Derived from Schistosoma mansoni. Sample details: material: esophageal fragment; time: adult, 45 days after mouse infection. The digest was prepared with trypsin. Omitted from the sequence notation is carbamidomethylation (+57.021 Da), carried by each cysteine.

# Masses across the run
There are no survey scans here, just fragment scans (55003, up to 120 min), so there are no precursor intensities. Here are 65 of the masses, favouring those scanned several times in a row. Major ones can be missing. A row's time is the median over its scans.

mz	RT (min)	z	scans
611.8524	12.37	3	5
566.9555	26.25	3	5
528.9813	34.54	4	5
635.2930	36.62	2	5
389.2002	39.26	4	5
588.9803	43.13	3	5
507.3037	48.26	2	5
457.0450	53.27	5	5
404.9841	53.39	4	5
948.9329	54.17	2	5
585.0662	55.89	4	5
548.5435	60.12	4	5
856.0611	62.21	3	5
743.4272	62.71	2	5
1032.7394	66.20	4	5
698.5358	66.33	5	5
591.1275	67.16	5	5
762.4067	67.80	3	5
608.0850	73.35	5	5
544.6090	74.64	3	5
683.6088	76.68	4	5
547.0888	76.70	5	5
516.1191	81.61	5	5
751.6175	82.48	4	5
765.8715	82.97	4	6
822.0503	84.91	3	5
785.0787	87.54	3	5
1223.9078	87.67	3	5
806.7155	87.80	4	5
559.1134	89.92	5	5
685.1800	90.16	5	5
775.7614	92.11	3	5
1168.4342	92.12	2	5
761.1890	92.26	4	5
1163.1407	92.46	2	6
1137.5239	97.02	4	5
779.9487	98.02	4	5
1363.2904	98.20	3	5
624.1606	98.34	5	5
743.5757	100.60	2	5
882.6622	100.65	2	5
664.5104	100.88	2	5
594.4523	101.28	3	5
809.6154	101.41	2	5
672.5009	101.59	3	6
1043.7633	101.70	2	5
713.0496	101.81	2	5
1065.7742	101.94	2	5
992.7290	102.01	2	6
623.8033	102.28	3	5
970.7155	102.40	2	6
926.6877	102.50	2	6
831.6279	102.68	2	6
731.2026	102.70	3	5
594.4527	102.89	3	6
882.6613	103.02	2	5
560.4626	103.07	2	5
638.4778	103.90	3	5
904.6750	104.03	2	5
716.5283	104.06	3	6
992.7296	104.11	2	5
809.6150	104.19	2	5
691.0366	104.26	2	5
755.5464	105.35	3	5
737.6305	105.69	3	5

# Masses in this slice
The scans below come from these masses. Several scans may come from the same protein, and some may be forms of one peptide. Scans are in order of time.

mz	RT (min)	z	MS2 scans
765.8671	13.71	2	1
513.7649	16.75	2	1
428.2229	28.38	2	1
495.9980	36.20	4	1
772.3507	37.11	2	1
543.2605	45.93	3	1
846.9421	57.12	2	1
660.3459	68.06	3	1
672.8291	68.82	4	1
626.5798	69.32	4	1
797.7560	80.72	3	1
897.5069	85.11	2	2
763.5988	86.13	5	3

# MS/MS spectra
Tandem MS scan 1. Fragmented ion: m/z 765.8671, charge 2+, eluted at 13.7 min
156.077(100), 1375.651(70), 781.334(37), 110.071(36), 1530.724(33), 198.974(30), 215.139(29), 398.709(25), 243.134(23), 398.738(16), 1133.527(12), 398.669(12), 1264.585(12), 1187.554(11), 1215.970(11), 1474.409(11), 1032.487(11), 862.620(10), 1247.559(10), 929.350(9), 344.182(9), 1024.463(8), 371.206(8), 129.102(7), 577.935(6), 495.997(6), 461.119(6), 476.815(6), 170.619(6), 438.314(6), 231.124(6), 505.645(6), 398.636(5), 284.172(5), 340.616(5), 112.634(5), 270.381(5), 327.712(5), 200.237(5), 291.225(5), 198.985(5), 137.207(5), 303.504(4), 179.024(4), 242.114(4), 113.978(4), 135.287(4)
Possible sequences:
* LETSAAADKNHSKH + a sodium ion in place of a proton (+21.982 Da) (site open), 40%
Peak identities:
156.077(100) y_1, 1375.651(70) b_13, 781.334(37) b_8, 110.071(36) Imm-H, 1530.724(33) precursor, 198.974(30) ?, 215.139(29) a_2, 398.709(25) ?, 243.134(23) b_2, 398.738(16) ?, 1133.527(12) ?, 398.669(12) ?, 1264.585(12) ?, 1187.554(11) y_11, 1215.970(11) ?, 1474.409(11) ?, 1032.487(11) ?, 862.620(10) ?, 1247.559(10) b_12, 929.350(9) ?, 344.182(9) b_3, 1024.463(8) ?, 371.206(8) y_3, 129.102(7) ?, 577.935(6) ?, 495.997(6) ?, 461.119(6) ?, 476.815(6) ?, 170.619(6) ?, 438.314(6) ?, 231.124(6) ?, 505.645(6) ?, 398.636(5) ?, 284.172(5) y_2, 340.616(5) ?, 112.634(5) ?, 270.381(5) ?, 327.712(5) ?, 200.237(5) ?, 291.225(5) ?, 198.985(5) ?, 137.207(5) ?, 303.504(4) ?, 179.024(4) ?, 242.114(4) ?, 113.978(4) ?, 135.287(4) ?

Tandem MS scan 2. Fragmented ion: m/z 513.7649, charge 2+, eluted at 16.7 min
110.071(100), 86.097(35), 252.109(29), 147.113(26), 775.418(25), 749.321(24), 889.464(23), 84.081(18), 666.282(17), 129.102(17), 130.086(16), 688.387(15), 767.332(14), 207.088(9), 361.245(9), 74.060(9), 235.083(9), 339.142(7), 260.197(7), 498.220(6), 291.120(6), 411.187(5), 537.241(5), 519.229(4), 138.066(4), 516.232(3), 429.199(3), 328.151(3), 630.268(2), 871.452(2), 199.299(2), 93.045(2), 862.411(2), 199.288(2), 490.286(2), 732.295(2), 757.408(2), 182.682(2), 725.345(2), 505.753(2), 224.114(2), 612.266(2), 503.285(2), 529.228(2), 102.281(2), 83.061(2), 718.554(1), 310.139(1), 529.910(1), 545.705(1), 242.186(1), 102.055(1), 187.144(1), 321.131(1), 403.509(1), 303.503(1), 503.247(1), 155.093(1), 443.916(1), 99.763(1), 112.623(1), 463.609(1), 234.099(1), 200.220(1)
Possible sequences:
* HNSPTETIK, 99%
Peak identities:
110.071(100) Imm-H, 86.097(35) Imm-L/I, 252.109(29) b_2, 147.113(26) y_1, 775.418(25) y_7, 749.321(24) b_7-H2O, 889.464(23) y_8, 84.081(18) Imm-K-NH3, 666.282(17) b_6, 129.102(17) y_1-H2O, 130.086(16) y_1-NH3, 688.387(15) y_6, 767.332(14) b_7, 207.088(9) ?, 361.245(9) y_3, 74.060(9) Imm-T, 235.083(9) b_2-NH3, 339.142(7) b_3, 260.197(7) y_2, 498.220(6) ?, 291.120(6) ?, 411.187(5) ?, 537.241(5) b_5, 519.229(4) b_5-H2O, 138.066(4) ?, 516.232(3) ?, 429.199(3) int(PTET), 328.151(3) int(PTE), 630.268(2) ?, 871.452(2) y_8-H2O, 199.299(2) ?, 93.045(2) ?, 862.411(2) b_8-H2O, 199.288(2) ?, 490.286(2) y_4, 732.295(2) ?, 757.408(2) y_7-H2O, 182.682(2) ?, 725.345(2) ?, 505.753(2) ?, 224.114(2) a_2, 612.266(2) ?, 503.285(2) ?, 529.228(2) ?, 102.281(2) ?, 83.061(2) ?, 718.554(1) ?, 310.139(1) int(PTE-H2O), 529.910(1) ?, 545.705(1) ?, 242.186(1) y_2-H2O, 102.055(1) Imm-E, 187.144(1) ?, 321.131(1) b_3-H2O, 403.509(1) ?, 303.503(1) ?, 503.247(1) ?, 155.093(1) ?, 443.916(1) ?, 99.763(1) ?, 112.623(1) ?, 463.609(1) ?, 234.099(1) b_2-H2O, 200.220(1) ?

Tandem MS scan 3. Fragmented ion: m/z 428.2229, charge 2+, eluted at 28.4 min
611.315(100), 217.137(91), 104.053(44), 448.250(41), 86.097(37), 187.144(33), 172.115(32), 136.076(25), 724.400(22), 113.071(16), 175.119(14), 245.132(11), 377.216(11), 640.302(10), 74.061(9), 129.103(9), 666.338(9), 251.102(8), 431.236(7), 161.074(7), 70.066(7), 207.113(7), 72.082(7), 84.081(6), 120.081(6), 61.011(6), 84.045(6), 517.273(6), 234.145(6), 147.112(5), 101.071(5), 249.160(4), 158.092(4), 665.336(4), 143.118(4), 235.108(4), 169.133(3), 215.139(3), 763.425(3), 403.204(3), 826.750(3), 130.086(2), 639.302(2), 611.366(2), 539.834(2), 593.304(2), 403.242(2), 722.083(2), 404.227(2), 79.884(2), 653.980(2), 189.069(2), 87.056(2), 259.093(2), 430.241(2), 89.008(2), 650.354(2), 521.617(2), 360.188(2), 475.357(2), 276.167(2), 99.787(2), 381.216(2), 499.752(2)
Possible sequences:
* MLYATTR, 99%
Peak identities:
611.315(100) y_5, 217.137(91) a_2, 104.053(44) Imm-M, 448.250(41) y_4, 86.097(37) Imm-L/I, 187.144(33) ?, 172.115(32) ?, 136.076(25) Imm-Y, 724.400(22) y_6, 113.071(16) ?, 175.119(14) y_1, 245.132(11) b_2, 377.216(11) y_3, 640.302(10) ?, 74.061(9) Imm-T, 129.103(9) ?, 666.338(9) ?, 251.102(8) ?, 431.236(7) ?, 161.074(7) ?, 70.066(7) ?, 207.113(7) int(YA-CO), 72.082(7) ?, 84.081(6) ?, 120.081(6) ?, 61.011(6) ?, 84.045(6) ?, 517.273(6) ?, 234.145(6) ?, 147.112(5) ?, 101.071(5) ?, 249.160(4) ?, 158.092(4) y_1-NH3, 665.336(4) ?, 143.118(4) ?, 235.108(4) int(YA), 169.133(3) ?, 215.139(3) ?, 763.425(3) ?, 403.204(3) ?, 826.750(3) ?, 130.086(2) ?, 639.302(2) ?, 611.366(2) ?, 539.834(2) ?, 593.304(2) y_5-H2O, 403.242(2) ?, 722.083(2) ?, 404.227(2) ?, 79.884(2) ?, 653.980(2) ?, 189.069(2) ?, 87.056(2) ?, 259.093(2) ?, 430.241(2) y_4-H2O, 89.008(2) ?, 650.354(2) ?, 521.617(2) ?, 360.188(2) y_3-NH3, 475.357(2) ?, 276.167(2) y_2, 99.787(2) ?, 381.216(2) ?, 499.752(2) ?

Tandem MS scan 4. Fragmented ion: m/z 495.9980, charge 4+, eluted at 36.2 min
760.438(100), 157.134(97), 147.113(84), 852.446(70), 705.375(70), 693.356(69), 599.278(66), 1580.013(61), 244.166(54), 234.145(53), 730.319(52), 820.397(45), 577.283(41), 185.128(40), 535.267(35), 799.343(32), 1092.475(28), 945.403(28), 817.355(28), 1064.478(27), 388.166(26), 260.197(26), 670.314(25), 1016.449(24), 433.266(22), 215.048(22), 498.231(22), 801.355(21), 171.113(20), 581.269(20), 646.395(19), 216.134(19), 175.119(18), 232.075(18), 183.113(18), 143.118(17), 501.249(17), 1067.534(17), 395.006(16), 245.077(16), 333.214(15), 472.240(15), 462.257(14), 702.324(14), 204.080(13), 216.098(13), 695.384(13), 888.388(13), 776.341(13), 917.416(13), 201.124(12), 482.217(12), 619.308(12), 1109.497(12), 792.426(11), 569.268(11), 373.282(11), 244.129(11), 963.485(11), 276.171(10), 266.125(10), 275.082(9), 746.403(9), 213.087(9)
Possible sequences:
* IAPRDETMSQFKDEVSK, 99%
Peak identities:
760.438(100) ?, 157.134(97) a_2, 147.113(84) y_1, 852.446(70) y_7, 705.375(70) y_6, 693.356(69) ?, 599.278(66) int(PRDET), 1580.013(61) ?, 244.166(54) ?, 234.145(53) y_2, 730.319(52) int(PRDETM), 820.397(45) ?, 577.283(41) y_5, 185.128(40) b_2, 535.267(35) ?, 799.343(32) ?, 1092.475(28) ?, 945.403(28) ?, 817.355(28) ?, 1064.478(27) ?, 388.166(26) ?, 260.197(26) ?, 670.314(25) ?, 1016.449(24) ?, 433.266(22) ?, 215.048(22) ?, 498.231(22) int(PRDE), 801.355(21) ?, 171.113(20) ?, 581.269(20) ?, 646.395(19) ?, 216.134(19) y_2-H2O, 175.119(18) ?, 232.075(18) ?, 183.113(18) ?, 143.118(17) ?, 501.249(17) ?, 1067.534(17) y_9, 395.006(16) ?, 245.077(16) ?, 333.214(15) y_3, 472.240(15) int(KDEV), 462.257(14) y_4, 702.324(14) ?, 204.080(13) ?, 216.098(13) ?, 695.384(13) ?, 888.388(13) ?, 776.341(13) ?, 917.416(13) ?, 201.124(12) ?, 482.217(12) ?, 619.308(12) ?, 1109.497(12) ?, 792.426(11) ?, 569.268(11) ?, 373.282(11) ?, 244.129(11) ?, 963.485(11) y_8-NH3, 276.171(10) ?, 266.125(10) ?, 275.082(9) ?, 746.403(9) ?, 213.087(9) ?

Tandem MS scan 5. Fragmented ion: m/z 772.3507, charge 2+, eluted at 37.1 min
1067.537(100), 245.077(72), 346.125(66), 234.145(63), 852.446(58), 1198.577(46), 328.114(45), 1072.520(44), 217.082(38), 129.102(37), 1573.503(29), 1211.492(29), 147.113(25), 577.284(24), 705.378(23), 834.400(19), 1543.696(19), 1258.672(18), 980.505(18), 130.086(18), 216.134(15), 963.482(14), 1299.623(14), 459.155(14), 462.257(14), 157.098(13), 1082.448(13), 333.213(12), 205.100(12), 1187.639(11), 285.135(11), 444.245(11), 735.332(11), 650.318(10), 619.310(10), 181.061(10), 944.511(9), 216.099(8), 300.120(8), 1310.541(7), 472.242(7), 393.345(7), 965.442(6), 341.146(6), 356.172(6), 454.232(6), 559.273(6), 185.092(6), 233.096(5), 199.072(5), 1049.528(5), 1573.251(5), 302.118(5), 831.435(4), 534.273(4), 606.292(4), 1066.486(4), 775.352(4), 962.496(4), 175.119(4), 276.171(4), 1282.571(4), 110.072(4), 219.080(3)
Against scan 4, the neutral mass is about 437.28 Da lighter. The peaks in common include scan 4's y_1, y_2, y_3, y_4, y_5, y_6, y_7 and y_9.
Possible sequences:
* DETMSQFKDEVSK, 99%
Peak identities:
1067.537(100) y_9, 245.077(72) b_2, 346.125(66) b_3, 234.145(63) y_2, 852.446(58) y_7, 1198.577(46) y_10, 328.114(45) b_3-H2O, 1072.520(44) ?, 217.082(38) a_2, 129.102(37) y_1-H2O, 1573.503(29) ?, 1211.492(29) b_10, 147.113(25) y_1, 577.284(24) y_5, 705.378(23) y_6, 834.400(19) ?, 1543.696(19) precursor, 1258.672(18) ?, 980.505(18) y_8, 130.086(18) y_1-NH3, 216.134(15) y_2-H2O, 963.482(14) y_8-NH3, 1299.623(14) y_11, 459.155(14) b_4-H2O, 462.257(14) y_4, 157.098(13) ?, 1082.448(13) b_9, 333.213(12) y_3, 205.100(12) int(TM-CO), 1187.639(11) ?, 285.135(11) ?, 444.245(11) y_4-H2O, 735.332(11) ?, 650.318(10) y_11²⁺, 619.310(10) ?, 181.061(10) ?, 944.511(9) ?, 216.099(8) int(SQ), 300.120(8) ?, 1310.541(7) ?, 472.242(7) int(KDEV), 393.345(7) ?, 965.442(6) ?, 341.146(6) ?, 356.172(6) ?, 454.232(6) ?, 559.273(6) y_5-H2O, 185.092(6) ?, 233.096(5) int(TM), 199.072(5) ?, 1049.528(5) y_9-H2O, 1573.251(5) ?, 302.118(5) ?, 831.435(4) ?, 534.273(4) y_9²⁺, 606.292(4) ?, 1066.486(4) ?, 775.352(4) ?, 962.496(4) y_8-H2O, 175.119(4) ?, 276.171(4) int(FK), 1282.571(4) ?, 110.072(4) ?, 219.080(3) int(MS)

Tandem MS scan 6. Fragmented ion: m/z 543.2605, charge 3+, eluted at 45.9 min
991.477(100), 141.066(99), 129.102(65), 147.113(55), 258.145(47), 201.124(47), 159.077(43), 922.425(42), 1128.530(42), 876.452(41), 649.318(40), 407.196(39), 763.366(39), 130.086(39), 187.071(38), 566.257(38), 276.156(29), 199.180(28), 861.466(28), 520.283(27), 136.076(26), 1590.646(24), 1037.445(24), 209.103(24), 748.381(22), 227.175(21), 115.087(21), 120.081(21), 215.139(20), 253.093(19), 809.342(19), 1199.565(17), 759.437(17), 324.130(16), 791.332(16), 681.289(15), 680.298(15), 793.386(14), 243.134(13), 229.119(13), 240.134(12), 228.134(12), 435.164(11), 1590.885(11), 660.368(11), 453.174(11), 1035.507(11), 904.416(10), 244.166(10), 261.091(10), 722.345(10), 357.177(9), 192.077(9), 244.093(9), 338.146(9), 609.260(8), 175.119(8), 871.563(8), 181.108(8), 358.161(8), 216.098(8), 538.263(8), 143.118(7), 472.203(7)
Possible sequences:
* ADIEAHDINELMEK, 99%
Peak identities:
991.477(100) y_8, 141.066(99) ?, 129.102(65) y_1-H2O, 147.113(55) y_1, 258.145(47) y_2-H2O, 201.124(47) ?, 159.077(43) a_2, 922.425(42) ?, 1128.530(42) y_9, 876.452(41) y_7, 649.318(40) y_5, 407.196(39) y_3, 763.366(39) y_6, 130.086(39) y_1-NH3, 187.071(38) b_2, 566.257(38) ?, 276.156(29) y_2, 199.180(28) ?, 861.466(28) ?, 520.283(27) y_4, 136.076(26) ?, 1590.646(24) ?, 1037.445(24) ?, 209.103(24) ?, 748.381(22) ?, 227.175(21) ?, 115.087(21) ?, 120.081(21) ?, 215.139(20) ?, 253.093(19) ?, 809.342(19) ?, 1199.565(17) y_10, 759.437(17) ?, 324.130(16) int(AHD), 791.332(16) ?, 681.289(15) ?, 680.298(15) ?, 793.386(14) ?, 243.134(13) ?, 229.119(13) ?, 240.134(12) ?, 228.134(12) ?, 435.164(11) ?, 1590.885(11) ?, 660.368(11) ?, 453.174(11) int(EAHD), 1035.507(11) ?, 904.416(10) ?, 244.166(10) ?, 261.091(10) ?, 722.345(10) ?, 357.177(9) int(INE), 192.077(9) ?, 244.093(9) ?, 338.146(9) int(EAH), 609.260(8) ?, 175.119(8) ?, 871.563(8) ?, 181.108(8) ?, 358.161(8) int(DIE), 216.098(8) ?, 538.263(8) ?, 143.118(7) ?, 472.203(7) int(DINE)

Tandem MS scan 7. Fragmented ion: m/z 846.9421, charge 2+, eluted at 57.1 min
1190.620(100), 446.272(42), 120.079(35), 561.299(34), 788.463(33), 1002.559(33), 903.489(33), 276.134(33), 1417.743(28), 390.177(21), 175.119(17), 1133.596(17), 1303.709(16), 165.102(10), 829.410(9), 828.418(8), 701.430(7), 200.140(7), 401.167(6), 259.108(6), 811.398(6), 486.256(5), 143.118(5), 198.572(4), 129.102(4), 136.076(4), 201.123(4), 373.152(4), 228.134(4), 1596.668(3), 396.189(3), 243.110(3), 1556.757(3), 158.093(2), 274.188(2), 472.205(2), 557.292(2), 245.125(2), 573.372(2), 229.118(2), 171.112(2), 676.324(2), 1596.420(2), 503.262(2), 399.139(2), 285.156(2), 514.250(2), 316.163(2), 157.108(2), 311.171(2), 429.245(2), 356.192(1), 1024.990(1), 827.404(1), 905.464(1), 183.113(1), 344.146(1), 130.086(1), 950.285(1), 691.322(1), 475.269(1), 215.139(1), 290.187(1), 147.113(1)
Possible sequences:
* FQNIGMVDSGASLVVR, 99%
Peak identities:
1190.620(100) y_12, 446.272(42) ?, 120.079(35) Imm-F, 561.299(34) ?, 788.463(33) y_8, 1002.559(33) y_10, 903.489(33) y_9, 276.134(33) b_2, 1417.743(28) y_14, 390.177(21) b_3, 175.119(17) y_1, 1133.596(17) y_11, 1303.709(16) y_13, 165.102(10) ?, 829.410(9) ?, 828.418(8) ?, 701.430(7) y_7, 200.140(7) int(NI-CO), 401.167(6) ?, 259.108(6) b_2-NH3, 811.398(6) ?, 486.256(5) ?, 143.118(5) int(IG-CO), 198.572(4) ?, 129.102(4) ?, 136.076(4) ?, 201.123(4) int(SL), 373.152(4) b_3-NH3, 228.134(4) int(NI), 1596.668(3) ?, 396.189(3) ?, 243.110(3) int(QN), 1556.757(3) ?, 158.093(2) y_1-NH3, 274.188(2) y_2, 472.205(2) ?, 557.292(2) ?, 245.125(2) ?, 573.372(2) y_5, 229.118(2) ?, 171.112(2) int(IG), 676.324(2) ?, 1596.420(2) ?, 503.262(2) b_4, 399.139(2) ?, 285.156(2) int(NIG), 514.250(2) ?, 316.163(2) ?, 157.108(2) y_1-H2O, 311.171(2) ?, 429.245(2) ?, 356.192(1) int(QNI), 1024.990(1) ?, 827.404(1) ?, 905.464(1) ?, 183.113(1) int(SL-H2O), 344.146(1) ?, 130.086(1) ?, 950.285(1) ?, 691.322(1) b_6, 475.269(1) a_4, 215.139(1) ?, 290.187(1) ?, 147.113(1) ?

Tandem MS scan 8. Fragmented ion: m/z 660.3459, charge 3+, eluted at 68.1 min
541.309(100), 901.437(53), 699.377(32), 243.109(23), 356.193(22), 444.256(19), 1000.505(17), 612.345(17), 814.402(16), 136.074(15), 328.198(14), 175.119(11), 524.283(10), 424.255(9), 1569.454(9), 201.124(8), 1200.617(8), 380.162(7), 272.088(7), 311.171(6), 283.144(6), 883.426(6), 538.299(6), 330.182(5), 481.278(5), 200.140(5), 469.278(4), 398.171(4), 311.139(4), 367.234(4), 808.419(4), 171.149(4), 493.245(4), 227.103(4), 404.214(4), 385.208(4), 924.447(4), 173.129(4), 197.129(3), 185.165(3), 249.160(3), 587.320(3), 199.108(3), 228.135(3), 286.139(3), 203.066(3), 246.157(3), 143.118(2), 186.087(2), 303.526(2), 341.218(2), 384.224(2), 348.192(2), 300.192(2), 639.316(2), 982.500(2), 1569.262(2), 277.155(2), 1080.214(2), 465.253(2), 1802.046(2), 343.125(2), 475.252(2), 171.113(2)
Possible sequences:
* GANLIYFSLVSDSAPPTAR, 99%
Peak identities:
541.309(100) y_5, 901.437(53) y_9, 699.377(32) y_7, 243.109(23) b_3, 356.193(22) b_4, 444.256(19) y_4, 1000.505(17) y_10, 612.345(17) y_6, 814.402(16) y_8, 136.074(15) Imm-Y, 328.198(14) a_4, 175.119(11) y_1, 524.283(10) y_5-NH3, 424.255(9) ?, 1569.454(9) ?, 201.124(8) int(SL), 1200.617(8) y_12, 380.162(7) int(YFS-H2O), 272.088(7) ?, 311.171(6) ?, 283.144(6) int(YF-CO), 883.426(6) y_9-H2O, 538.299(6) ?, 330.182(5) int(FSL-H2O), 481.278(5) ?, 200.140(5) int(NL-CO), 469.278(4) b_5, 398.171(4) int(YFS), 311.139(4) int(YF), 367.234(4) ?, 808.419(4) ?, 171.149(4) ?, 493.245(4) ?, 227.103(4) ?, 404.214(4) ?, 385.208(4) ?, 924.447(4) ?, 173.129(4) int(SL-CO), 197.129(3) ?, 185.165(3) ?, 249.160(3) int(IY-CO), 587.320(3) ?, 199.108(3) int(PT), 228.135(3) int(NL), 286.139(3) ?, 203.066(3) int(SD), 246.157(3) y_2, 143.118(2) ?, 186.087(2) int(AN), 303.526(2) ?, 341.218(2) int(NLI), 384.224(2) ?, 348.192(2) int(FSL), 300.192(2) int(SLV), 639.316(2) ?, 982.500(2) y_10-H2O, 1569.262(2) ?, 277.155(2) int(IY), 1080.214(2) ?, 465.253(2) ?, 1802.046(2) ?, 343.125(2) ?, 475.252(2) ?, 171.113(2) int(PT-CO)

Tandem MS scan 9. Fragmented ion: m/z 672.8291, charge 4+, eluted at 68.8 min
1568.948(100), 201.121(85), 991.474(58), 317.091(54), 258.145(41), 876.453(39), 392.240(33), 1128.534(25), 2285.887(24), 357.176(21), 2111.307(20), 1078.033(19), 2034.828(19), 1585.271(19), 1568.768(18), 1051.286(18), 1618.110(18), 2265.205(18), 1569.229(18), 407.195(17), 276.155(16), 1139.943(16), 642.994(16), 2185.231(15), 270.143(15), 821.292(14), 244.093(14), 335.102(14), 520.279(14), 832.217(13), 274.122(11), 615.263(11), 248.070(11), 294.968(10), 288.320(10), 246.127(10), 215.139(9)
Compared with scan 6, this peptide measures about 1060.53 Da heavier. Shared peaks include scan 6's y_2, y_3, y_4, y_7, y_8 and y_9.
Possible sequences:
* SLSSCLDGLKADIEAHDINELMEK, 90%
Peak identities:
1568.948(100) ?, 201.121(85) b_2, 991.474(58) y_8, 317.091(54) int(SSC-H2O), 258.145(41) y_2-H2O, 876.453(39) y_7, 392.240(33) ?, 1128.534(25) y_9, 2285.887(24) ?, 357.176(21) b_4-H2O, 2111.307(20) ?, 1078.033(19) ?, 2034.828(19) ?, 1585.271(19) ?, 1568.768(18) ?, 1051.286(18) ?, 1618.110(18) ?, 2265.205(18) ?, 1569.229(18) ?, 407.195(17) y_3, 276.155(16) y_2, 1139.943(16) ?, 642.994(16) ?, 2185.231(15) ?, 270.143(15) b_3-H2O, 821.292(14) ?, 244.093(14) ?, 335.102(14) int(SSC), 520.279(14) y_4, 832.217(13) ?, 274.122(11) ?, 615.263(11) ?, 248.070(11) ?, 294.968(10) ?, 288.320(10) ?, 246.127(10) ?, 215.139(9) ?

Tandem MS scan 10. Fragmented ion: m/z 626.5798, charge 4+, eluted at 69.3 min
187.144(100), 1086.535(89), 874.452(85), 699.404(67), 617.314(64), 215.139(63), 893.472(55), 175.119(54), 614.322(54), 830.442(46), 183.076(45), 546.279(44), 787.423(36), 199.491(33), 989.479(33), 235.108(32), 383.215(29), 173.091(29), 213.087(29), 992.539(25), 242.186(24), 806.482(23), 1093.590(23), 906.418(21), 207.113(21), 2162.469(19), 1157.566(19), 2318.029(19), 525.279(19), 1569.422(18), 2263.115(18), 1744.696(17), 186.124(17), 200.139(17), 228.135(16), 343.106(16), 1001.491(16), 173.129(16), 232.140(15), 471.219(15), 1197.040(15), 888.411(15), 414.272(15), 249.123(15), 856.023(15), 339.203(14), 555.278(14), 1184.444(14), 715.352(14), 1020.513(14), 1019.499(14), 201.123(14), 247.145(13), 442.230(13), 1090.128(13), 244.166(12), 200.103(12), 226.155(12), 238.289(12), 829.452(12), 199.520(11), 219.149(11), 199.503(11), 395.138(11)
Possible sequences:
* ESDKIFADLITLAPDSGLAYAHR, 90%
Peak identities:
187.144(100) ?, 1086.535(89) y_10, 874.452(85) y_8, 699.404(67) ?, 617.314(64) y_5, 215.139(63) ?, 893.472(55) ?, 175.119(54) y_1, 614.322(54) ?, 830.442(46) ?, 183.076(45) ?, 546.279(44) y_4, 787.423(36) y_7, 199.491(33) ?, 989.479(33) y_9, 235.108(32) ?, 383.215(29) y_3, 173.091(29) ?, 213.087(29) ?, 992.539(25) ?, 242.186(24) ?, 806.482(23) ?, 1093.590(23) ?, 906.418(21) b_8, 207.113(21) ?, 2162.469(19) ?, 1157.566(19) y_11, 2318.029(19) ?, 525.279(19) ?, 1569.422(18) ?, 2263.115(18) ?, 1744.696(17) ?, 186.124(17) ?, 200.139(17) ?, 228.135(16) ?, 343.106(16) ?, 1001.491(16) b_9-H2O, 173.129(16) ?, 232.140(15) ?, 471.219(15) ?, 1197.040(15) ?, 888.411(15) b_8-H2O, 414.272(15) ?, 249.123(15) ?, 856.023(15) ?, 339.203(14) ?, 555.278(14) b_5-H2O, 1184.444(14) ?, 715.352(14) ?, 1020.513(14) ?, 1019.499(14) b_9, 201.123(14) ?, 247.145(13) ?, 442.230(13) ?, 1090.128(13) ?, 244.166(12) ?, 200.103(12) ?, 226.155(12) ?, 238.289(12) ?, 829.452(12) ?, 199.520(11) ?, 219.149(11) ?, 199.503(11) ?, 395.138(11) ?

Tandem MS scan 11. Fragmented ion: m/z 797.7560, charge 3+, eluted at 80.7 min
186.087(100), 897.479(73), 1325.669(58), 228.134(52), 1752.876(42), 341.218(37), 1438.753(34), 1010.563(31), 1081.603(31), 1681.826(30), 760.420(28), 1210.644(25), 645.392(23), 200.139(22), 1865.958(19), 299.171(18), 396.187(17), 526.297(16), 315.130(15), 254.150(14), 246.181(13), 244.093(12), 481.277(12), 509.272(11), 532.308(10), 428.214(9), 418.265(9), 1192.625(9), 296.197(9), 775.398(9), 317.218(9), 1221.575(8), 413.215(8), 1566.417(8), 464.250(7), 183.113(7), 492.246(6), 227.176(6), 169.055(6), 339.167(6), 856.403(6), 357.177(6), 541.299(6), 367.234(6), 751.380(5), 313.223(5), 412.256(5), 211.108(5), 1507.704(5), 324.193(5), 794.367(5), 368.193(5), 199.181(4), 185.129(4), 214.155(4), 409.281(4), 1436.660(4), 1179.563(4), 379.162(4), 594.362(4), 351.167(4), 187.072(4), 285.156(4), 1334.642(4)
Possible sequences:
* GQINLLADQLDEALHDLNTAVK, 99%
Peak identities:
186.087(100) b_2, 897.479(73) y_8, 1325.669(58) y_12, 228.134(52) int(IN), 1752.876(42) y_16, 341.218(37) int(INL), 1438.753(34) y_13, 1010.563(31) y_9, 1081.603(31) y_10, 1681.826(30) y_15, 760.420(28) y_7, 1210.644(25) y_11, 645.392(23) y_6, 200.139(22) int(IN-CO), 1865.958(19) y_17, 299.171(18) b_3, 396.187(17) b_4-NH3, 526.297(16) b_5, 315.130(15) int(ADQ), 254.150(14) ?, 246.181(13) y_2, 244.093(12) int(DQ), 481.277(12) ?, 509.272(11) b_5-NH3, 532.308(10) y_5, 428.214(9) int(LADQ), 418.265(9) y_4, 1192.625(9) y_11-H2O, 296.197(9) ?, 775.398(9) y_14-NH3²⁺, 317.218(9) y_3, 1221.575(8) ?, 413.215(8) b_4, 1566.417(8) ?, 464.250(7) ?, 183.113(7) ?, 492.246(6) ?, 227.176(6) int(LL), 169.055(6) ?, 339.167(6) ?, 856.403(6) ?, 357.177(6) int(DQL), 541.299(6) y_10²⁺, 367.234(6) ?, 751.380(5) ?, 313.223(5) ?, 412.256(5) int(NLLA), 211.108(5) ?, 1507.704(5) ?, 324.193(5) ?, 794.367(5) ?, 368.193(5) ?, 199.181(4) int(LL-CO), 185.129(4) int(LA), 214.155(4) ?, 409.281(4) ?, 1436.660(4) ?, 1179.563(4) ?, 379.162(4) ?, 594.362(4) ?, 351.167(4) ?, 187.072(4) int(AD), 285.156(4) ?, 1334.642(4) ?

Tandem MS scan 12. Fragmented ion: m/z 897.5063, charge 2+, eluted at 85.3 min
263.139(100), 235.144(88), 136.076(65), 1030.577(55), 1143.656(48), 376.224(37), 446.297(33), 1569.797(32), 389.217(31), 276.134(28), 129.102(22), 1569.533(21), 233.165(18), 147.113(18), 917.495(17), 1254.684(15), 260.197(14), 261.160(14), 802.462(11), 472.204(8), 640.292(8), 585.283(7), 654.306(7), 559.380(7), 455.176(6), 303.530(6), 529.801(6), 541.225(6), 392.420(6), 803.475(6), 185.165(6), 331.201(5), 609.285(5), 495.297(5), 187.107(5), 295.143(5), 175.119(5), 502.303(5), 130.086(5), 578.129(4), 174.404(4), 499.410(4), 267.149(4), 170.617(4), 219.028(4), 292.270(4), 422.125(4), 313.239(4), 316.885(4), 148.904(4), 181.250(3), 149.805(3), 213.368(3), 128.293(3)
Possible sequences:
* YVLFQIIDNEISVIK, 99%
Peak identities:
263.139(100) b_2, 235.144(88) a_2, 136.076(65) Imm-Y, 1030.577(55) y_9, 1143.656(48) y_10, 376.224(37) b_3, 446.297(33) y_4, 1569.797(32) ?, 389.217(31) int(LFQ), 276.134(28) int(FQ), 129.102(22) y_1-H2O, 1569.533(21) ?, 233.165(18) int(LF-CO), 147.113(18) y_1, 917.495(17) y_8, 1254.684(15) y_11-NH3, 260.197(14) y_2, 261.160(14) int(LF), 802.462(11) y_7, 472.204(8) int(IDNE), 640.292(8) ?, 585.283(7) ?, 654.306(7) ?, 559.380(7) y_5, 455.176(6) ?, 303.530(6) ?, 529.801(6) ?, 541.225(6) ?, 392.420(6) ?, 803.475(6) ?, 185.165(6) ?, 331.201(5) ?, 609.285(5) ?, 495.297(5) ?, 187.107(5) int(SV), 295.143(5) ?, 175.119(5) ?, 502.303(5) int(LFQI), 130.086(5) y_1-NH3, 578.129(4) ?, 174.404(4) ?, 499.410(4) ?, 267.149(4) ?, 170.617(4) ?, 219.028(4) ?, 292.270(4) ?, 422.125(4) ?, 313.239(4) ?, 316.885(4) ?, 148.904(4) ?, 181.250(3) ?, 149.805(3) ?, 213.368(3) ?, 128.293(3) ?

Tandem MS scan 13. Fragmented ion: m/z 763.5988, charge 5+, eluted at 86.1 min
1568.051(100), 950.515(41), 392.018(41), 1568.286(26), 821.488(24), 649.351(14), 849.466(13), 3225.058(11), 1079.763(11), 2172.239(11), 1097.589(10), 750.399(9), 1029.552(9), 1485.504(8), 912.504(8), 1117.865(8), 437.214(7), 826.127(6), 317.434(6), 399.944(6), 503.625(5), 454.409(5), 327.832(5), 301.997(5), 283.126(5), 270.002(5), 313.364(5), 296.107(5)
Possible sequences:
* SKLLHELPSASFIRNYLSAFACNPFTVTSSQLSK, 60%
Peak identities:
1568.051(100) ?, 950.515(41) y_9, 392.018(41) ?, 1568.286(26) ?, 821.488(24) b_7, 649.351(14) y_6, 849.466(13) y_8, 3225.058(11) ?, 1079.763(11) ?, 2172.239(11) ?, 1097.589(10) y_10, 750.399(9) y_7, 1029.552(9) ?, 1485.504(8) ?, 912.504(8) ?, 1117.865(8) ?, 437.214(7) ?, 826.127(6) ?, 317.434(6) ?, 399.944(6) ?, 503.625(5) ?, 454.409(5) ?, 327.832(5) ?, 301.997(5) ?, 283.126(5) ?, 270.002(5) ?, 313.364(5) ?, 296.107(5) ?

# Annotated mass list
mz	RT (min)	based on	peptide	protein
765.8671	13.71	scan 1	LETSAAADKNHSKH with a sodium ion in place of a proton (+21.982 Da); the site is not settled (only a guess)	Cofilin (G4LZY0), if the peptide is right
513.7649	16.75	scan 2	HNSPTETIK	Putative heat shock protein 70 (Hsp70)-interacting protein (G4VMR7)
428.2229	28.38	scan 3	MLYATTR	Cofilin (G4LZY0)
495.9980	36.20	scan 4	IAPRDETMSQFKDEVSK	Cofilin (G4LZY0)
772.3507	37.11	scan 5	DETMSQFKDEVSK	Cofilin (G4LZY0)
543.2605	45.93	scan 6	ADIEAHDINELMEK	Cofilin (G4LZY0)
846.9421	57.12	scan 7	FQNIGMVDSGASLVVR	Putative heat shock protein 70 (Hsp70)-interacting protein (G4VMR7)
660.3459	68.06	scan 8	GANLIYFSLVSDSAPPTAR	Cofilin (G4LZY0)
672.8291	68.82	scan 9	SLSSCLDGLKADIEAHDINELMEK	Cofilin (G4LZY0)
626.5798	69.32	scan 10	ESDKIFADLITLAPDSGLAYAHR	Putative heat shock protein 70 (Hsp70)-interacting protein (G4VMR7)
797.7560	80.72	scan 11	GQINLLADQLDEALHDLNTAVK	Putative heat shock protein 70 (Hsp70)-interacting protein (G4VMR7)
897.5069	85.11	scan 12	YVLFQIIDNEISVIK	Cofilin (G4LZY0)
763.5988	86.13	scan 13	SKLLHELPSASFIRNYLSAFACNPFTVTSSQLSK (uncertain)	Putative heat shock protein 70 (Hsp70)-interacting protein (G4VMR7), if the peptide is right

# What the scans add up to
- Scans 2, 7, 10 and 11: 4 peptides of Putative heat shock protein 70 (Hsp70)-interacting protein (G4VMR7). These scans cover residues 232-240, 423-438, 481-502 and 567-589 of its 700 residues. Scan 13 may belong here too.
- Scans 3, 4, 5, 6, 8, 9 and 12: 7 peptides of Cofilin (G4LZY0). These scans cover residues 26-57, 76-101 and 103-126 of its 140 residues. Scan 1 may belong here too.